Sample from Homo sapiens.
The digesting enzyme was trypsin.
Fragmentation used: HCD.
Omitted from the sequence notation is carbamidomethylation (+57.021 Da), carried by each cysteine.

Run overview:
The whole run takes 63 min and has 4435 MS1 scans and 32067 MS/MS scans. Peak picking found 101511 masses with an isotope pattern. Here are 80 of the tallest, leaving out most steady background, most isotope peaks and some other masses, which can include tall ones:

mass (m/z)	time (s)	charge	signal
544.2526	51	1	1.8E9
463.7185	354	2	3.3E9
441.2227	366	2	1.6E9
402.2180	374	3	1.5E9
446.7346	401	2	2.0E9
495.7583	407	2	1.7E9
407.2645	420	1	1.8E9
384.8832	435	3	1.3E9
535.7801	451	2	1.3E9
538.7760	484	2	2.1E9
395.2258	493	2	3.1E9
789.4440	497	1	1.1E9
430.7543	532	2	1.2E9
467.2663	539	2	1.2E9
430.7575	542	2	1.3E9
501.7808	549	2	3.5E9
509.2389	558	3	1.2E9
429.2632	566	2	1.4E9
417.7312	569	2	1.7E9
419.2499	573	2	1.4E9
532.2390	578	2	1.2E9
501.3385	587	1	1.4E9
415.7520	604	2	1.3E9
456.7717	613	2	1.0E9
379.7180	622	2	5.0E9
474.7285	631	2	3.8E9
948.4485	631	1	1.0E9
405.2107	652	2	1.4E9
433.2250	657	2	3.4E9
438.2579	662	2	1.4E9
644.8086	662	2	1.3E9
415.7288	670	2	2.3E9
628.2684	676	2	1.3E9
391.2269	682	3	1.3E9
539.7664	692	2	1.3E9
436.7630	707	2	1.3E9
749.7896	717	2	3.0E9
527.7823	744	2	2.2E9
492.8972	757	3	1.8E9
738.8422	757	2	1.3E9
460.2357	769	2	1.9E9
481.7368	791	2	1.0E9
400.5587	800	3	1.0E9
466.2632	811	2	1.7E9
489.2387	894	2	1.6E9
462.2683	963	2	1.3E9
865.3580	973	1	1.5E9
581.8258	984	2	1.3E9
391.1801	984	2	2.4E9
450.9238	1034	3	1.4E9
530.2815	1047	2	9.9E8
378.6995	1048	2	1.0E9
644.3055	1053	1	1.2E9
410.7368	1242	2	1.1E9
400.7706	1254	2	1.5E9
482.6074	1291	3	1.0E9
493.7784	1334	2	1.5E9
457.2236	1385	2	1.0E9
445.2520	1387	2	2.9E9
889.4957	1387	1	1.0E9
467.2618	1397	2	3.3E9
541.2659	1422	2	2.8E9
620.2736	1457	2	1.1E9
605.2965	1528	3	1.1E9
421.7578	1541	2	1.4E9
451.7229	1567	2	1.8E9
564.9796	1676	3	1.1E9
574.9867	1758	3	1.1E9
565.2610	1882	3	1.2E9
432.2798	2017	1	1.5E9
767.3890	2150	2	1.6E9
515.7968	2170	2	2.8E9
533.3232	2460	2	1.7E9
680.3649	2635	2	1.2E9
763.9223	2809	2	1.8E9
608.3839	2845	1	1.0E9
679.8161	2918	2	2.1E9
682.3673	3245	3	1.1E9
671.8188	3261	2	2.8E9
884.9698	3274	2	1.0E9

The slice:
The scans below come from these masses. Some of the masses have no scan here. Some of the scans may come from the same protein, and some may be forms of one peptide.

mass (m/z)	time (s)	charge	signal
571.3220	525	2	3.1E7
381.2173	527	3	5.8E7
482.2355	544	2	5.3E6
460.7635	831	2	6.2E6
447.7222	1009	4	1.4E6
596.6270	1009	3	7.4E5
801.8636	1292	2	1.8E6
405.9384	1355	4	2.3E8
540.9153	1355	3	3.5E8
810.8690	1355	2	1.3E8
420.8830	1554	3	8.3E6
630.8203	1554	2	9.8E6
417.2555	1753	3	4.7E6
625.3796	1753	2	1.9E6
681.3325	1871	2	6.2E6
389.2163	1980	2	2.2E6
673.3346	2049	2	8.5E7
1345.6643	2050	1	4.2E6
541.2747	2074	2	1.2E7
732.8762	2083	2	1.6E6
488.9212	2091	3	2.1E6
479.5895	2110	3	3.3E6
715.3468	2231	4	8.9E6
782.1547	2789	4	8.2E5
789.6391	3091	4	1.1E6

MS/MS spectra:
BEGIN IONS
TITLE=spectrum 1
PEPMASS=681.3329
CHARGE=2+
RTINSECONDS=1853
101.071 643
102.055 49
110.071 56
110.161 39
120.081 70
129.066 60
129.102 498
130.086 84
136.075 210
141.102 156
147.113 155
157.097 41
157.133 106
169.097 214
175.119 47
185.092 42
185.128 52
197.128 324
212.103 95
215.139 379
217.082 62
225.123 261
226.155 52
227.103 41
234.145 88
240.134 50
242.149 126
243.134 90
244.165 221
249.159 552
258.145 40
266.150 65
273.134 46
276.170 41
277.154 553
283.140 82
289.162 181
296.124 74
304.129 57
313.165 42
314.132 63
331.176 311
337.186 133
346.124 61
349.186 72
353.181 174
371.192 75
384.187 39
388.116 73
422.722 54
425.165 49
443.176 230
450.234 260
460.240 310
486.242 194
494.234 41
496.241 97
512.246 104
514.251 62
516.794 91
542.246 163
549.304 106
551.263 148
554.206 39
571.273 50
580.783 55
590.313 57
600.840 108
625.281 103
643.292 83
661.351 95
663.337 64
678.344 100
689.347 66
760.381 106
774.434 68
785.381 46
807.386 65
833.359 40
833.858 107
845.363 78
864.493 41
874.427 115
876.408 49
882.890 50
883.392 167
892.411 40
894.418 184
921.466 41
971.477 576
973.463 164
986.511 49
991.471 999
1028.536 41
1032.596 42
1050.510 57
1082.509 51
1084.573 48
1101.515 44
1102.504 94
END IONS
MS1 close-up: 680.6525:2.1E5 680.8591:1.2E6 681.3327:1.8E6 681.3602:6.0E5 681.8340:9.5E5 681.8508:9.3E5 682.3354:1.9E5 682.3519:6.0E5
What it could be:
1. ELQPSEEVTW(ox)K (confidence 90%)
Marked peaks:
101.071	Imm-Q
102.055	a1
129.102	y1-H2O
130.086	y1-NH3
147.113	y1
215.139	a2
225.123	b2-H2O
243.134	b2
296.124	internal PSE-H2O
314.132	internal PSE
331.176	y2-H2O
346.124	internal SEE
349.186	y2
353.181	b3-H2O
371.192	b3
443.176	internal PSEE
450.234	y3
496.241	y8++
542.246	internal PSEEV
549.304	y4
551.263	y9-H2O++
643.292	internal PSEEVT
678.344	y5
807.386	y6
876.408	y7-H2O
894.418	y7
973.463	y8-H2O
991.471	y8
1101.515	y9-H2O
1102.504	y9-NH3

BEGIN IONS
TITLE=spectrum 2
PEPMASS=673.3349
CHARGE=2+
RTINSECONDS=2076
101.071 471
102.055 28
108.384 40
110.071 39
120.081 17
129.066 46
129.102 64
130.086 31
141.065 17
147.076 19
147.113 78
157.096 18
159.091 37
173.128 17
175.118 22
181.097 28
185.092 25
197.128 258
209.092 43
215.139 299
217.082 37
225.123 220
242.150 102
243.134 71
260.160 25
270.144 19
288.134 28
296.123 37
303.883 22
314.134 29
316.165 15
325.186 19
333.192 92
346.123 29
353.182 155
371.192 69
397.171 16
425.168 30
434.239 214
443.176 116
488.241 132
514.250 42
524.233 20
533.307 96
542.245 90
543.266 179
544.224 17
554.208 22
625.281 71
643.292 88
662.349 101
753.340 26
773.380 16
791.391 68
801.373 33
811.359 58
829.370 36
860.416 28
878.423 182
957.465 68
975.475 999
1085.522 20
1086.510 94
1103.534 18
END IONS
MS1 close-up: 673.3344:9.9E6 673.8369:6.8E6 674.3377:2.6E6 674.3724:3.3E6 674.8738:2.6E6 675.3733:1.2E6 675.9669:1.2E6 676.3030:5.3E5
Relative to scan 1, this peptide measures about 16.00 Da lighter. Recurring here: that scan's b2, b3 and y1. Moved by the same mass: scan 1's y2 to 333.192, y3 to 434.239, y4 to 533.307, y5 to 662.349, y6 to 791.391.
What it could be:
1. ELQPSEEVTWK (confidence 99%)
Marked peaks:
101.071	Imm-Q
102.055	a1
129.102	y1-H2O
130.086	y1-NH3
147.113	y1
157.096	internal PS-CO
159.091	Imm-W
185.092	internal PS
215.139	a2
217.082	internal SE
225.123	b2-H2O
242.150	internal LQ
243.134	b2
288.134	internal TW
296.123	internal PSE-H2O
314.134	internal PSE
316.165	y2-NH3
333.192	y2
346.123	internal SEE
353.182	b3-H2O
371.192	b3
434.239	y3
443.176	internal PSEE
488.241	y8++
533.307	y4
542.245	internal PSEEV
543.266	y9-H2O++
643.292	internal PSEEVT
662.349	y5
773.380	y6-H2O
791.391	y6
860.416	y7-H2O
878.423	y7
957.465	y8-H2O
975.475	y8
1085.522	y9-H2O
1086.510	y9-NH3
1103.534	y9

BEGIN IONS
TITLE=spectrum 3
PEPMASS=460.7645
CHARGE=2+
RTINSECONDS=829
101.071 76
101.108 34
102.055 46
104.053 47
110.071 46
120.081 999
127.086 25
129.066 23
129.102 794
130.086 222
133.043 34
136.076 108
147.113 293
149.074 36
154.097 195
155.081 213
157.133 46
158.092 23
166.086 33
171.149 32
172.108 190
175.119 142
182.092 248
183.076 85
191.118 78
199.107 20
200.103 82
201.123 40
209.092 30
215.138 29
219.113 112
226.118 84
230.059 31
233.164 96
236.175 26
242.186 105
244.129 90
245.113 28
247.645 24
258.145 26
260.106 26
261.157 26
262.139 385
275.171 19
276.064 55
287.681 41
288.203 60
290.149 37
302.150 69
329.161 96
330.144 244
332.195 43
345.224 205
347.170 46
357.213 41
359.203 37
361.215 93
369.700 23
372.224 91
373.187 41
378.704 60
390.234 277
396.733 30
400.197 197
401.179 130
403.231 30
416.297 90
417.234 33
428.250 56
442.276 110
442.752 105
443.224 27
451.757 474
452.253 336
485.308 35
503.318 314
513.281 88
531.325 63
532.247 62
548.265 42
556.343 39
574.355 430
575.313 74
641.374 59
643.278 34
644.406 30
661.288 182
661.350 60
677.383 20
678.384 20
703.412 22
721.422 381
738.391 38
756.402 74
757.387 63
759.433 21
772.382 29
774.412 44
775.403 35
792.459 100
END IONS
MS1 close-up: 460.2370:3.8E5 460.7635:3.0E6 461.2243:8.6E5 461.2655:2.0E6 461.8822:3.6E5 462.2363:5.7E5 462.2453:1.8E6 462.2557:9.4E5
What it could be:
1. QAFALKDK (confidence 99%)
Marked peaks:
101.071	a1
101.108	Imm-K
120.081	Imm-F
129.102	y1-H2O
130.086	y1-NH3
147.113	y1
172.108	a2
182.092	b2-H2O
183.076	b2-NH3
191.118	internal AF-CO
200.103	b2
219.113	internal AF
242.186	internal LK
244.129	y2-H2O
245.113	y2-NH3
262.139	y2
287.681	y5++
290.149	internal AFA
329.161	b3-H2O
330.144	b3-NH3
332.195	internal FAL
347.170	b3
357.213	internal LKD
361.215	y6++
372.224	y3-H2O
378.704	b7-H2O++
390.234	y3
396.733	y7++
400.197	b4-H2O
401.179	b4-NH3
403.231	internal AFAL
428.250	internal ALKD
451.757	prec-H2O++
452.253	prec-NH3++
485.308	y4-H2O
503.318	y4
513.281	b5-H2O
556.343	y5-H2O
574.355	y5
641.374	b6-H2O
703.412	y6-H2O
721.422	y6
756.402	b7-H2O
757.387	b7-NH3
774.412	b7
792.459	y7

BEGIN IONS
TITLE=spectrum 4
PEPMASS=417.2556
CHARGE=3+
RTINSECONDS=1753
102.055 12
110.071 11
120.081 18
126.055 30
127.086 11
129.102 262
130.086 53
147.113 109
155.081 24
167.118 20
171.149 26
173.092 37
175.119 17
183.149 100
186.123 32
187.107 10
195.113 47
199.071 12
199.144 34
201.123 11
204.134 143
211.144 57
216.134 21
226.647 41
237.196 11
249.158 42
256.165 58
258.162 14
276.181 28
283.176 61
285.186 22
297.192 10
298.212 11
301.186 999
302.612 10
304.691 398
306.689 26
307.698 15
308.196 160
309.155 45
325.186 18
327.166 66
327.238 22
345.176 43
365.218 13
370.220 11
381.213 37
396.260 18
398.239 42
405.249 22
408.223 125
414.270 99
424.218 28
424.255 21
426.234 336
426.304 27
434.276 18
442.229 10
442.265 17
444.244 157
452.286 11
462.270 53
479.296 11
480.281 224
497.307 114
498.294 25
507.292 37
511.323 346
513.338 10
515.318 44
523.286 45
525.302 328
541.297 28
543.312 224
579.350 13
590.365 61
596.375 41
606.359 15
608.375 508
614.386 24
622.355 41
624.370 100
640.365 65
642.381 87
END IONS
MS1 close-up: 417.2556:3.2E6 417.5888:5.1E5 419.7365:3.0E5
What it could be:
1. ESKVVVPPLPGK (confidence 99%)
Marked peaks:
102.055	a1
127.086	internal PG-CO
129.102	y1-H2O
130.086	y1-NH3
147.113	y1
155.081	internal PG
167.118	internal PP-CO
171.149	internal VV-CO
173.092	b3++
183.149	internal PL-CO
186.123	y2-H2O
187.107	y2-NH3
195.113	internal PP
199.071	b2-H2O
199.144	internal VV
204.134	y2
211.144	internal PL
216.134	internal SK
256.165	y5++
283.176	y3-H2O
298.212	internal VVV
301.186	y3
304.691	y6++
308.196	internal PPL
327.166	b3-H2O
327.238	internal KVV
345.176	b3
365.218	internal PLPG
370.220	b7++
396.260	y4-H2O
405.249	internal PPLP
414.270	y4
426.234	b4-H2O
426.304	internal KVVV
444.244	b4
462.270	internal PPLPG
511.323	y5
515.318	a5
525.302	b5-H2O
543.312	b5
608.375	y6
614.386	a6
624.370	b6-H2O
642.381	b6

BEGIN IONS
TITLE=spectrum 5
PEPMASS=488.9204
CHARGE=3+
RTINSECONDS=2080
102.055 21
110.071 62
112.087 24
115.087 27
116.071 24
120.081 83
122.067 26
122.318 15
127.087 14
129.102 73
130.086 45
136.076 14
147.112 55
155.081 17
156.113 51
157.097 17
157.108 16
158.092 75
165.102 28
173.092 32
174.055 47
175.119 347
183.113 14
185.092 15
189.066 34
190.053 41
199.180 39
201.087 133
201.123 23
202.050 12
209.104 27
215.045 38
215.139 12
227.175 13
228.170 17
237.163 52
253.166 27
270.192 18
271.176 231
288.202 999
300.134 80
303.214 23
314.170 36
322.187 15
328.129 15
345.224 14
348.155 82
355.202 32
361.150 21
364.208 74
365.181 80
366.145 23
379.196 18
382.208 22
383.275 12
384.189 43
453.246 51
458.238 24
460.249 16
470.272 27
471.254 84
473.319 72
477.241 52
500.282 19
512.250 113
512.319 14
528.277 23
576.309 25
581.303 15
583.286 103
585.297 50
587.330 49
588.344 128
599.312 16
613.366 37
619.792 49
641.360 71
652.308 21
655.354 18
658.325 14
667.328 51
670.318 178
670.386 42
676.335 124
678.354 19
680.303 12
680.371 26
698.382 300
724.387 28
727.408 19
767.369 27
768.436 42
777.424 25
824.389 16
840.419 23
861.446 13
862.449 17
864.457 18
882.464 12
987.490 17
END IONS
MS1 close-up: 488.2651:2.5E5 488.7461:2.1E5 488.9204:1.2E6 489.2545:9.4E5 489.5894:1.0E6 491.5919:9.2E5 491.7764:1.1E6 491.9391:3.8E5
What it could be:
1. ILREEGPSAFW(diox)K (confidence 90%)
Marked peaks:
102.055	Imm-E
112.087	Imm-R-NH3
120.081	Imm-F
129.102	y1-H2O
130.086	y1-NH3
147.112	y1
199.180	a2
227.175	b2
348.155	y2-NH3
365.181	y2
383.275	b3
384.189	y6++
512.250	y3
512.319	b4
528.277	internal LREE
583.286	y4
613.366	a5
619.792	y10++
641.360	b5
652.308	y5-H2O
667.328	y11-H2O++
670.318	y5
670.386	a6
676.335	y11++
680.371	b6-H2O
698.382	b6
767.369	y6
777.424	b7-H2O
824.389	y7
864.457	b8-H2O
882.464	b8

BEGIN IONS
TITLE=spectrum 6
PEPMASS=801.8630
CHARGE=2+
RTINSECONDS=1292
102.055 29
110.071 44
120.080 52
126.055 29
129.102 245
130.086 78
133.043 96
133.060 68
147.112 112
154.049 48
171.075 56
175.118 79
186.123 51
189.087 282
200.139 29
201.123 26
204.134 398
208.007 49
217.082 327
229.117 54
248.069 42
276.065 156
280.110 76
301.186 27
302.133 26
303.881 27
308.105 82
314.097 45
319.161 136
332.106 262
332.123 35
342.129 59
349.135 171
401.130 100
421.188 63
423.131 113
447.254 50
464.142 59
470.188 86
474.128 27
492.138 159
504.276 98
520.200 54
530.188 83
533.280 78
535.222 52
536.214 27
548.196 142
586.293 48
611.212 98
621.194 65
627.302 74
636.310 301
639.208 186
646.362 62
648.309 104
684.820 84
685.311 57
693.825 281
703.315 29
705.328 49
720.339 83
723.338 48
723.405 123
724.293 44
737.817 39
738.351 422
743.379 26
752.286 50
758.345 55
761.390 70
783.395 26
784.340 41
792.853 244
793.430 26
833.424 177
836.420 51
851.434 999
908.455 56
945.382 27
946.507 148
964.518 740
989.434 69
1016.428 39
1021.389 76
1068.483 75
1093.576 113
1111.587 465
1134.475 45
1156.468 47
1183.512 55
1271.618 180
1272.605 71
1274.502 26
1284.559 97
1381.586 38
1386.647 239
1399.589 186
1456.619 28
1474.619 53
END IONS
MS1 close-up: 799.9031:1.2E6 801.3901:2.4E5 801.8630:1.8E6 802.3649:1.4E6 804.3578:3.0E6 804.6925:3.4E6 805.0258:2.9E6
What it could be:
1. SEDCFILD(-h2o)HGKDGK (confidence 90%)
Marked peaks:
102.055	Imm-E
110.071	Imm-H
120.080	Imm-F
129.102	y1-H2O
130.086	y1-NH3
133.043	Imm-C(cam)
147.112	y1
186.123	y2-H2O
189.087	a2
204.134	y2
217.082	b2
248.069	internal DC-CO
276.065	internal DC
280.110	internal CF-CO
302.133	y3-NH3
308.105	internal CF
314.097	b3-H2O
319.161	y3
332.106	b3
421.188	internal CFI
423.131	internal DCF
447.254	y4
464.142	a4
474.128	b4-H2O
492.138	b4
504.276	y5
536.214	internal DCFI
611.212	a5
621.194	b5-H2O
627.302	y11-H2O++
636.310	y11++
639.208	b5
684.820	y12-H2O++
685.311	y12-NH3++
693.825	y12++
720.339	y7-H2O
724.293	a6
738.351	y7
752.286	b6
758.345	y13++
792.853	prec-H2O++
833.424	y8-H2O
851.434	y8
946.507	y9-H2O
964.518	y9
1093.576	y10-H2O
1111.587	y10
1156.468	b10
1271.618	y11
1284.559	b11
1381.586	b12-H2O
1386.647	y12
1399.589	b12
1456.619	b13

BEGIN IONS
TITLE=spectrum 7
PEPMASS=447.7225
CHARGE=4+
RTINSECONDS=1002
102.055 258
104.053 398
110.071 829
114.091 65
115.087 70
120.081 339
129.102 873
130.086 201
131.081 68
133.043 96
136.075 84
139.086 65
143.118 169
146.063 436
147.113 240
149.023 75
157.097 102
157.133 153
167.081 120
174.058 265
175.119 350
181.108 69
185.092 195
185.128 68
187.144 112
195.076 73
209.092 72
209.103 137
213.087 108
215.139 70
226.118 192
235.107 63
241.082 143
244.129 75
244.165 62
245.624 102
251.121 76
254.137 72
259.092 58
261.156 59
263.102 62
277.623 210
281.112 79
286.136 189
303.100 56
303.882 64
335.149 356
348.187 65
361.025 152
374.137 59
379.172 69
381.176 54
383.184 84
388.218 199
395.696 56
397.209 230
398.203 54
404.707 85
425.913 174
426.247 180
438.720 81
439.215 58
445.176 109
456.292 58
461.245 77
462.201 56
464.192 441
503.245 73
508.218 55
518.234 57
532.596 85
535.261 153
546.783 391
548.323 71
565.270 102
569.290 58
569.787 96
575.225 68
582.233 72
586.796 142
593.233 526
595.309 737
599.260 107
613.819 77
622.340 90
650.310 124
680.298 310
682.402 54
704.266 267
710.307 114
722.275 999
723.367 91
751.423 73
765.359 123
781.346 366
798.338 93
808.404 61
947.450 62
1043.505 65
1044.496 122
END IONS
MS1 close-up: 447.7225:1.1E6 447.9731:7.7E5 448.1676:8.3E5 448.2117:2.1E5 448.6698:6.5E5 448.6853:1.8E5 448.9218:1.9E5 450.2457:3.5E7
What it could be:
1. KM(ox)DAHPPRLFACSNK (confidence 99%)
Marked peaks:
104.053	Imm-M
110.071	Imm-H
120.081	Imm-F
129.102	y1-H2O
130.086	y1-NH3
131.081	y2++
133.043	Imm-C(cam)
147.113	y1
244.129	y2-NH3
261.156	y2
348.187	y3
374.137	b3-NH3
397.209	y10+++
398.203	b4-CH4SO
445.176	b4-NH3
462.201	b4
508.218	y4
535.261	b5-CH4SO
546.783	y9++
582.233	b5-NH3
586.796	y10-NH3++
595.309	y10++
599.260	b5
682.402	internal PPRLFA

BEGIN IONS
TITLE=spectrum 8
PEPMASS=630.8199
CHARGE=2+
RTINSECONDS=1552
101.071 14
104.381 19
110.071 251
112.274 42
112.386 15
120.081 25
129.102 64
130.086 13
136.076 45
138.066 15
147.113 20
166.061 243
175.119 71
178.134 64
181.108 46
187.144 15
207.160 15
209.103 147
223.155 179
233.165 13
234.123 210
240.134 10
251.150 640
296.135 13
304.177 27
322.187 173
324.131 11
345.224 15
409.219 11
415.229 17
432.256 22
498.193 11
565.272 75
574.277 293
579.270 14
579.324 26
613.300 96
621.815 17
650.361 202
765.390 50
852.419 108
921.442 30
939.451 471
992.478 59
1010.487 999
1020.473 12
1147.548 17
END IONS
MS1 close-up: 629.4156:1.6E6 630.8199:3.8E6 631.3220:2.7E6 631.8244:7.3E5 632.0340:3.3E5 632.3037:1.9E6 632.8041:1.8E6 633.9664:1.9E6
What it could be:
1. LHASSDAFSGLR (confidence 99%)
Marked peaks:
110.071	Imm-H
120.081	Imm-F
175.119	y1
181.108	internal HA-CO
209.103	internal HA
223.155	a2
251.150	b2
296.135	internal HAS
304.177	b3-H2O
322.187	b3
345.224	y3
409.219	b4
415.229	y4-NH3
432.256	y4
565.272	y11-H2O++
574.277	y11++
579.324	y5
621.815	prec-H2O++
650.361	y6
765.390	y7
852.419	y8
921.442	y9-H2O
939.451	y9
992.478	y10-H2O
1010.487	y10
1147.548	y11

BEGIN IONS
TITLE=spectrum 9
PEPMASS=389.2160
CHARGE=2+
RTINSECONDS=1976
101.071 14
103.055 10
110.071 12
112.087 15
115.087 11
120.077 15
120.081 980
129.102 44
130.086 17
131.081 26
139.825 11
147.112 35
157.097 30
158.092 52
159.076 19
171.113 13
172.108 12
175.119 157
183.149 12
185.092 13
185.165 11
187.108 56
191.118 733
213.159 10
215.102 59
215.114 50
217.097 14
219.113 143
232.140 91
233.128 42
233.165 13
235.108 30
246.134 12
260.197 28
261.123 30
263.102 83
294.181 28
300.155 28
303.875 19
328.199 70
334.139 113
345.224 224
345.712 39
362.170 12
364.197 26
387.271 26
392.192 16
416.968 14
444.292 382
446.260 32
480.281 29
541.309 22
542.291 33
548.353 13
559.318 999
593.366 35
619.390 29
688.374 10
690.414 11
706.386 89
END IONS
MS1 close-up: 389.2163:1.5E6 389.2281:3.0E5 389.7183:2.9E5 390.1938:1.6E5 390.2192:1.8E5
What it could be:
1. AFDVLGR (confidence 99%)
Marked peaks:
112.087	Imm-R-NH3
120.081	Imm-F
158.092	y1-NH3
171.113	internal LG
175.119	y1
185.165	internal VL-CO
187.108	internal DV-CO
191.118	a2
213.159	internal VL
215.102	internal DV
215.114	y2-NH3
219.113	b2
232.140	y2
235.108	internal FD-CO
263.102	internal FD
328.199	y3-NH3
334.139	b3
345.224	y3
362.170	internal FDV
444.292	y4
541.309	y5-H2O
542.291	y5-NH3
559.318	y5
688.374	y6-H2O
706.386	y6

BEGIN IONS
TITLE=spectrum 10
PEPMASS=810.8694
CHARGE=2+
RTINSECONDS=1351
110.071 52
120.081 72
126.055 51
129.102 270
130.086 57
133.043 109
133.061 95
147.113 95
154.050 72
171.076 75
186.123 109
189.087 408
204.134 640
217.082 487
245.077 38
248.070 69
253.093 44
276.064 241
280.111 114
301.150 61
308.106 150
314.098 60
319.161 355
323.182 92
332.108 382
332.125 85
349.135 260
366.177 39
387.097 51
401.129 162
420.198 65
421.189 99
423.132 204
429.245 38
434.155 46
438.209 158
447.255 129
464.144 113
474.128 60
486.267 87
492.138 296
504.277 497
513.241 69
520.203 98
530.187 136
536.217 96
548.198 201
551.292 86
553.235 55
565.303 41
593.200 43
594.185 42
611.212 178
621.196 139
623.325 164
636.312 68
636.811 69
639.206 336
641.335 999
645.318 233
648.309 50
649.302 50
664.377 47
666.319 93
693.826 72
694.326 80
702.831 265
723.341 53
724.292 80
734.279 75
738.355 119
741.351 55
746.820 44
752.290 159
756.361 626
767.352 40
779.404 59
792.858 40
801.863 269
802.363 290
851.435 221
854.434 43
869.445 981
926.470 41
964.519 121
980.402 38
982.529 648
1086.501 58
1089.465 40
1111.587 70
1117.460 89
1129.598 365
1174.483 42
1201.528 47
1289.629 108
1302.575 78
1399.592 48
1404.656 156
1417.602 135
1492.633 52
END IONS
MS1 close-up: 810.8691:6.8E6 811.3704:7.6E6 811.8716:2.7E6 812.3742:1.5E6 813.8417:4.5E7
Relative to scan 6, this peptide measures about 18.01 Da heavier. The peaks in common include scan 6's b4, b5, b6, y1, y2, y3, y4 and y5. Shifted by that mass: scan 6's b10 to 1174.483, b11 to 1302.575, b12 to 1417.602, y7 to 756.361, y8 to 869.445.
What it could be:
1. SEDCFILDHGKDGK (confidence 99%)
Marked peaks:
110.071	Imm-H
120.081	Imm-F
129.102	y1-H2O
130.086	y1-NH3
133.043	Imm-C(cam)
147.113	y1
186.123	y2-H2O
189.087	a2
204.134	y2
217.082	b2
245.077	internal ED
248.070	internal DC-CO
253.093	internal DH
276.064	internal DC
280.111	internal CF-CO
301.150	y3-H2O
308.106	internal CF
314.098	b3-H2O
319.161	y3
323.182	internal HGK
332.108	b3
366.177	internal LDH
421.189	internal CFI
423.132	internal DCF
429.245	y4-H2O
438.209	internal DHGK
447.255	y4
464.144	a4
474.128	b4-H2O
486.267	y5-H2O
492.138	b4
504.277	y5
536.217	internal DCFI
565.303	y10++
611.212	a5
621.196	b5-H2O
623.325	y6-H2O
636.312	y11-H2O++
636.811	y11-NH3++
639.206	b5
641.335	y6
645.318	y11++
693.826	y12-H2O++
694.326	y12-H2O++ isotope
702.831	y12++
724.292	a6
734.279	b6-H2O
738.355	y7-H2O
752.290	b6
756.361	y7
767.352	y13++
801.863	prec-H2O++
802.363	prec-H2O++ isotope
851.435	y8-H2O
869.445	y8
964.519	y9-H2O
980.402	b8
982.529	y9
1089.465	a9
1111.587	y10-H2O
1117.460	b9
1129.598	y10
1174.483	b10
1289.629	y11
1302.575	b11
1399.592	b12-H2O
1404.656	y12
1417.602	b12

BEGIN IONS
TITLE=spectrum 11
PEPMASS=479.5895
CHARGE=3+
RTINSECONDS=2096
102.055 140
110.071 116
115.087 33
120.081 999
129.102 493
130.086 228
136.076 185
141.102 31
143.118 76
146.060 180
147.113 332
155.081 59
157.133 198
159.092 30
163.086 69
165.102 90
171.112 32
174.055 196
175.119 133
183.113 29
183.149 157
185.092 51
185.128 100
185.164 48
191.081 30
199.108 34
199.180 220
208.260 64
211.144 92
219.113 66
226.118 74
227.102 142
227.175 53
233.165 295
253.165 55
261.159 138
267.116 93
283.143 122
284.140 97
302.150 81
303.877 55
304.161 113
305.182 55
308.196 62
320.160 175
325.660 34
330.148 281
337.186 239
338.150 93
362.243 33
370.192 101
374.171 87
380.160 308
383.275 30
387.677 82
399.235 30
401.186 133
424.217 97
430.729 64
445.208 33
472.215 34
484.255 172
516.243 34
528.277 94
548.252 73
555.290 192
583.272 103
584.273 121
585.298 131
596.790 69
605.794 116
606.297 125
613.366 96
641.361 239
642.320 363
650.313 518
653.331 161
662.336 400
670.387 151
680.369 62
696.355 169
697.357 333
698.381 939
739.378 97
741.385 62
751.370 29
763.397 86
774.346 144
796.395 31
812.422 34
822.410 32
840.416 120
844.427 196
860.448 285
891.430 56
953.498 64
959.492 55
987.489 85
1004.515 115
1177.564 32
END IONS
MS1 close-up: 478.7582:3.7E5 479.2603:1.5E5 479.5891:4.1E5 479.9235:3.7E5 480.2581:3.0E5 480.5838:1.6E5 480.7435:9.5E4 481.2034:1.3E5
Against scan 5, this peptide measures about 27.99 Da lighter. Recurring here: scan 5's b2, b3, b5, b6 and y1. Moved by the same mass: scan 5's y2 to 337.186, y3 to 484.255, y4 to 555.290, y5 to 642.320, y6 to 739.378.
What it could be:
1. ILREEGPSAFW(kyn)K (confidence 90%)
Marked peaks:
102.055	Imm-E
120.081	Imm-F
129.102	y1-H2O
130.086	y1-NH3
147.113	y1
159.092	Imm-W
199.180	a2
227.175	b2
320.160	y2-NH3
337.186	y2
370.192	y6++
383.275	b3
399.235	internal LRE
472.215	internal REEG
484.255	y3
528.277	internal LREE
555.290	y4
596.790	y10-H2O++
605.794	y10++
606.297	y10++ isotope
613.366	a5
641.361	b5
642.320	y5
653.331	y11-H2O++
662.336	y11++
670.387	a6
680.369	b6-H2O
698.381	b6
739.378	y6
796.395	y7
953.498	b9

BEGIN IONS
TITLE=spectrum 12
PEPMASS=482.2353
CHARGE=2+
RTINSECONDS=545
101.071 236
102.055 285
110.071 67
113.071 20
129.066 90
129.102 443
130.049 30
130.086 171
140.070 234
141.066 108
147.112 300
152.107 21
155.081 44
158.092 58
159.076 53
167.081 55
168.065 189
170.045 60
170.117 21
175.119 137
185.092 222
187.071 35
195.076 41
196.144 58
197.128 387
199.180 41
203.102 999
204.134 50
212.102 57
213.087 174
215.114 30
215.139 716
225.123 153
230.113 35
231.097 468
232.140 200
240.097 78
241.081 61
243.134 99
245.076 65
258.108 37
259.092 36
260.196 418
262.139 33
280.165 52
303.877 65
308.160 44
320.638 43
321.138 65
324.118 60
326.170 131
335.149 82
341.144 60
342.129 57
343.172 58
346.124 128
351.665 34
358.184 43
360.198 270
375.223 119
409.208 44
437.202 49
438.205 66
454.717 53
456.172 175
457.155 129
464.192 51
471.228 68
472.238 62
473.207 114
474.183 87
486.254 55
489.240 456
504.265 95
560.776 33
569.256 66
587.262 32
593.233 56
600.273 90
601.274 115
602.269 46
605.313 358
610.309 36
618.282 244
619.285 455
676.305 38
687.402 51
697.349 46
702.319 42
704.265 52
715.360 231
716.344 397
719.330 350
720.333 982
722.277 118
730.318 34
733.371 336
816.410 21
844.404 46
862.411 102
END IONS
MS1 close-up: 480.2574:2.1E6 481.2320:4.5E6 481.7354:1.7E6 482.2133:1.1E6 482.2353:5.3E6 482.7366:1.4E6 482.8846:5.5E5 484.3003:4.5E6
What it could be:
1. TEQTEDLK (confidence 99%)
Marked peaks:
101.071	Imm-Q
102.055	Imm-E
129.102	y1-H2O
130.086	y1-NH3
147.112	y1
203.102	a2
213.087	b2-H2O
231.097	b2
260.196	y2
341.144	b3-H2O
342.129	b3-NH3
346.124	internal TED
358.184	y6-H2O++
375.223	y3
474.183	internal QTED
486.254	y4-H2O
504.265	y4
605.313	y5
704.265	b6
715.360	y6-H2O
716.344	y6-NH3
733.371	y6
844.404	y7-H2O
862.411	y7

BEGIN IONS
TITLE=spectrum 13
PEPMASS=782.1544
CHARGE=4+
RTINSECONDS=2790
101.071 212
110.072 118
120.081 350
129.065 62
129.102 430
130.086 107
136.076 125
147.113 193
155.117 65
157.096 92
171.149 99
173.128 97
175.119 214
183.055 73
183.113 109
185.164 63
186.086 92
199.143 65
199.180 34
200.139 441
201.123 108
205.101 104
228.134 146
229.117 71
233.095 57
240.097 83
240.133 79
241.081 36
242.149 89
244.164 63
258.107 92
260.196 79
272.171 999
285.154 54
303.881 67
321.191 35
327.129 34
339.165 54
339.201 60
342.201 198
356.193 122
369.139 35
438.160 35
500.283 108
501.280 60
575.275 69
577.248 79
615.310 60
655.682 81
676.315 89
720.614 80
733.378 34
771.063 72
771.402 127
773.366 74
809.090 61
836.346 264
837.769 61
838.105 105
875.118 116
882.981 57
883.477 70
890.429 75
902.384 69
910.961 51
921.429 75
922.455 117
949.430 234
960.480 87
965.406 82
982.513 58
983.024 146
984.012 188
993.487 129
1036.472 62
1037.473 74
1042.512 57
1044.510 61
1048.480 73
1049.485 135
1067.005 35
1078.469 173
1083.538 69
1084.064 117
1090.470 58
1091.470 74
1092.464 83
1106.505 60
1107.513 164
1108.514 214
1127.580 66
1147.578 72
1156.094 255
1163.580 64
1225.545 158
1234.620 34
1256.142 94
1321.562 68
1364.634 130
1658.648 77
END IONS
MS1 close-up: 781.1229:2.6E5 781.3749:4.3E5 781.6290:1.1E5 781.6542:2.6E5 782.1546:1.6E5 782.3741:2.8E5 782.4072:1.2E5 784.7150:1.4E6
What it could be:
1. NLQEQSLGSSLSDNEDRIHKQEELIIK picked at isotope +2 (confidence 90%)
Marked peaks:
101.071	Imm-Q
110.072	Imm-H
129.102	y1-H2O
130.086	y1-NH3
147.113	y1
200.139	a2
228.134	b2
260.196	y2
339.165	b3-NH3
356.193	b3
771.063	y20+++
771.402	y20+++ isotope
837.769	y22+++
838.105	y22+++ isotope
882.981	y14++
883.477	y14++ isotope
984.012	y16++
1084.064	y18++
1127.580	y19++
1147.578	y20-NH3++
1156.094	y20++
1256.142	y22++

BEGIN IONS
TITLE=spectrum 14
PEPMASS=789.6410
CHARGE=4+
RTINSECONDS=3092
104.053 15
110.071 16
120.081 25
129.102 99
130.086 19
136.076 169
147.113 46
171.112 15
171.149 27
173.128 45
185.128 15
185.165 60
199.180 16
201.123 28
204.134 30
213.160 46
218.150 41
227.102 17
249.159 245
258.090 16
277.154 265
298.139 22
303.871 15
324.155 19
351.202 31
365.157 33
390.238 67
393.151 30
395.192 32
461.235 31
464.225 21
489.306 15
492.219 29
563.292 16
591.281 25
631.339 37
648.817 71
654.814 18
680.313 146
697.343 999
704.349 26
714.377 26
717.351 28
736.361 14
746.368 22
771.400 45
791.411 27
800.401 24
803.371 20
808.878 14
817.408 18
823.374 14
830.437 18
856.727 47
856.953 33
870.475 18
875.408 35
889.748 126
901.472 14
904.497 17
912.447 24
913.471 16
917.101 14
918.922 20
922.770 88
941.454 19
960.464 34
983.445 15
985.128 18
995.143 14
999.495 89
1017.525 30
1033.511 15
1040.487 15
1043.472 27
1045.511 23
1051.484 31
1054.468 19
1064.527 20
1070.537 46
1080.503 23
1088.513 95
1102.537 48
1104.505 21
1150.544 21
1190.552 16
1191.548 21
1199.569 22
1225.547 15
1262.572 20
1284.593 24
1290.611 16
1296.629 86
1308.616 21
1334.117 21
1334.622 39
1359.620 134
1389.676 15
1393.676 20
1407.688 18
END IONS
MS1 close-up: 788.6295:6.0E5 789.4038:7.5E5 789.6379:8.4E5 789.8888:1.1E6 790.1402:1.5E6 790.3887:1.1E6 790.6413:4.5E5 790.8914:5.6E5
What it could be:
1. YLIVVTD(-h2o)GHPLEGYKEPCGGLEDAVNEAK (confidence 65%)
2. YLIVVT(-h2o)DGHPLEGYKEPCGGLEDAVNEAK (confidence 20%)
The fragments leave the site open.
Marked peaks, taking the likeliest candidate:
110.071	Imm-H
129.102	y1-H2O
130.086	y1-NH3
136.076	Imm-Y
147.113	y1
171.112	internal GL
185.165	internal IV-CO
201.123	y2-NH3
213.160	internal IV
218.150	y2
227.102	internal EP
249.159	a2
258.090	internal PC
277.154	b2
298.139	internal VTD(-h2o)
390.238	b3
393.151	internal TD(-h2o)GH
461.235	y4
489.306	b4
631.339	y6
680.313	y13++
704.349	b19+++
746.368	y7
808.878	y15++
856.727	y24+++
875.408	y8
889.748	y25+++
918.922	y17++
922.770	y26+++
960.464	y27+++
983.445	y18++
1045.511	y10
1088.513	y20++
1102.537	y11
1225.547	y23-NH3++
1262.572	y12
1284.593	y24++
1334.117	y25++
1334.622	y25++ isotope
1359.620	y13

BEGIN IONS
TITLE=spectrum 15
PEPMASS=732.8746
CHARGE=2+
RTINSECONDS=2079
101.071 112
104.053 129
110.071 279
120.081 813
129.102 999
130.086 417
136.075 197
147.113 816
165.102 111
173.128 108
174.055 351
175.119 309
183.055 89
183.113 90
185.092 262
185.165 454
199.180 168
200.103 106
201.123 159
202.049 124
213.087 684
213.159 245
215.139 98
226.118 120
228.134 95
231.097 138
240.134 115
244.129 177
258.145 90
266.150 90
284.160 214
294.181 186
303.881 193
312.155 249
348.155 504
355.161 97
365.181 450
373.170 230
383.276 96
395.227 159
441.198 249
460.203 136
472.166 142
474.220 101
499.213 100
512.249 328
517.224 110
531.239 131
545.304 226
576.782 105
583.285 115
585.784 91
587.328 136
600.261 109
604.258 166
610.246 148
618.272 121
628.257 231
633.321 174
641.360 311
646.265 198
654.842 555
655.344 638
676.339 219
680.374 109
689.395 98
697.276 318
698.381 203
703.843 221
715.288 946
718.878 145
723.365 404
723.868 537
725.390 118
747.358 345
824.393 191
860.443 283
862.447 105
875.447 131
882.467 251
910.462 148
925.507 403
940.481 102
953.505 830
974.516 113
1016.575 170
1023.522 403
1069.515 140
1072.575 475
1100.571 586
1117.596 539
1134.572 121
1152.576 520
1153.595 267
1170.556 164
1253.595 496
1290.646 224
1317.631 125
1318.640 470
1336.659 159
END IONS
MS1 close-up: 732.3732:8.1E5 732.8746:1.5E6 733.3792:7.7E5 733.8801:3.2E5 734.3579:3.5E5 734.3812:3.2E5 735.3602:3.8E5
The same neutral mass as scan 5, at another charge and at about the same time. The peaks in common include scan 5's b6, b8, y1, y2, y3, y4, y7 and y11++.
What it could be:
1. ILREEGPSAFW(diox)K (confidence 90%)
Marked peaks:
120.081	Imm-F
129.102	y1-H2O
130.086	y1-NH3
147.113	y1
199.180	a2
348.155	y2-NH3
365.181	y2
383.276	b3
512.249	y3
583.285	y4
641.360	b5
676.339	y11++
680.374	b6-H2O
698.381	b6
723.868	prec-H2O++
824.393	y7
882.467	b8
925.507	a9
953.505	b9
1072.575	a10
1100.571	b10
1290.646	a11
1318.640	b11

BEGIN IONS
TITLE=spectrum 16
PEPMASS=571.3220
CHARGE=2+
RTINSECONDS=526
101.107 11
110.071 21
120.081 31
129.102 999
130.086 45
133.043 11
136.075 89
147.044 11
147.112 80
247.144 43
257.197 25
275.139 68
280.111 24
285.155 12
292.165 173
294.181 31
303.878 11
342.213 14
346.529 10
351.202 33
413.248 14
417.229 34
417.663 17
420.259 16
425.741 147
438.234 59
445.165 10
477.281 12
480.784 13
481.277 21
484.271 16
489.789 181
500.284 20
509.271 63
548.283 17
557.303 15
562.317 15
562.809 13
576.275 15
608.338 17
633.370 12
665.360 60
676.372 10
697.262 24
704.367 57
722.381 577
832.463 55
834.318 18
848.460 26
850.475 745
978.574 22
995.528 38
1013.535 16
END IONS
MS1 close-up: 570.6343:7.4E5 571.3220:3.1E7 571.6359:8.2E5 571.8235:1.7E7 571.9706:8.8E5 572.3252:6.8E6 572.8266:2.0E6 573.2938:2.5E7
What it could be:
1. YKKGGVASGFK (confidence 99%)
Marked peaks:
101.107	Imm-K
120.081	Imm-F
129.102	y1-H2O
130.086	y1-NH3
136.075	Imm-Y
147.112	y1
257.197	internal KK
275.139	b2-NH3
285.155	internal GGVA
292.165	b2
294.181	y2
342.213	internal KGGV
351.202	y3
417.229	y9-NH3++
420.259	b3
425.741	y9++
438.234	y4
477.281	b4
480.784	y10-H2O++
481.277	y10-NH3++
489.789	y10++
509.271	y5
562.317	prec-H2O++
562.809	prec-NH3++
608.338	y6
633.370	b6
665.360	y7
704.367	y8-H2O
722.381	y8
832.463	y9-H2O
848.460	b9
850.475	y9
978.574	y10
995.528	b10

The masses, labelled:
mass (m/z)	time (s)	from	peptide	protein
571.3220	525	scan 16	YKKGGVASGFK	GSN
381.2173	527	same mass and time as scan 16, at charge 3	YKKGGVASGFK	GSN
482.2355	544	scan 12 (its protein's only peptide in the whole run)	TEQTEDLK	CPPED1 (rests on one peptide)
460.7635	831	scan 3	QAFALKDK	SLC25A12
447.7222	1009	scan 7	KM(ox)DAHPPRLFACSNK	GSN
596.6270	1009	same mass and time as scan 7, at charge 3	KM(ox)DAHPPRLFACSNK	GSN
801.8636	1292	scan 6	SEDCFILD(-h2o)HGKDGK	GSN
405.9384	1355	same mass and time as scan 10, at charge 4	SEDCFILDHGKDGK	GSN
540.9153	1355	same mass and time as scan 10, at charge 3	SEDCFILDHGKDGK	GSN
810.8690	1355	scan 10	SEDCFILDHGKDGK	GSN
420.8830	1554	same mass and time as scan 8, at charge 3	LHASSDAFSGLR	CCDC141
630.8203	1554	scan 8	LHASSDAFSGLR	CCDC141
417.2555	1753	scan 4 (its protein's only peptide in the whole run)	ESKVVVPPLPGK	SNX3 (rests on one peptide)
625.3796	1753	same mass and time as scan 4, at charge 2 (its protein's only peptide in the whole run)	ESKVVVPPLPGK	SNX3 (rests on one peptide)
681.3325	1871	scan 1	ELQPSEEVTW(ox)K	NDUFB1
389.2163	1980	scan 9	AFDVLGR	CCDC141
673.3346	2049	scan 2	ELQPSEEVTWK	NDUFB1
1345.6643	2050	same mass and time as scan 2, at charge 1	ELQPSEEVTWK	NDUFB1
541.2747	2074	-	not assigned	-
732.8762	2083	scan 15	ILREEGPSAFW(diox)K	SLC25A12
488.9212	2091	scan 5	ILREEGPSAFW(diox)K	SLC25A12
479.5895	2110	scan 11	ILREEGPSAFW(kyn)K	SLC25A12
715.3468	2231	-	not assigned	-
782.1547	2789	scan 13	NLQEQSLGSSLSDNEDRIHKQEELIIK picked at isotope +2	CCDC141
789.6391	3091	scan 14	YLIVVTD(-h2o)GHPLEGYKEPCGGLEDAVNEAK (site uncertain)	COL6A1

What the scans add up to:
- Scans 3, 5, 11 and 15: 2 peptides of Electrogenic aspartate/glutamate antiporter SLC25A12, mitochondrial (SLC25A12, O75746). These scans cover residues 164-171 and 567-578 of its 678 residues.
- Scans 6, 7, 10 and 16: 3 peptides of Gelsolin (GSN, P06396). These scans cover residues 167-177, 328-341 and 661-675 of its 782 residues.
- Scans 8, 9 and 13: 3 peptides of Coiled-coil domain-containing protein 141 (CCDC141, Q6ZP82). These scans cover residues 271-297, 365-371 and 1362-1373 of its 1530 residues.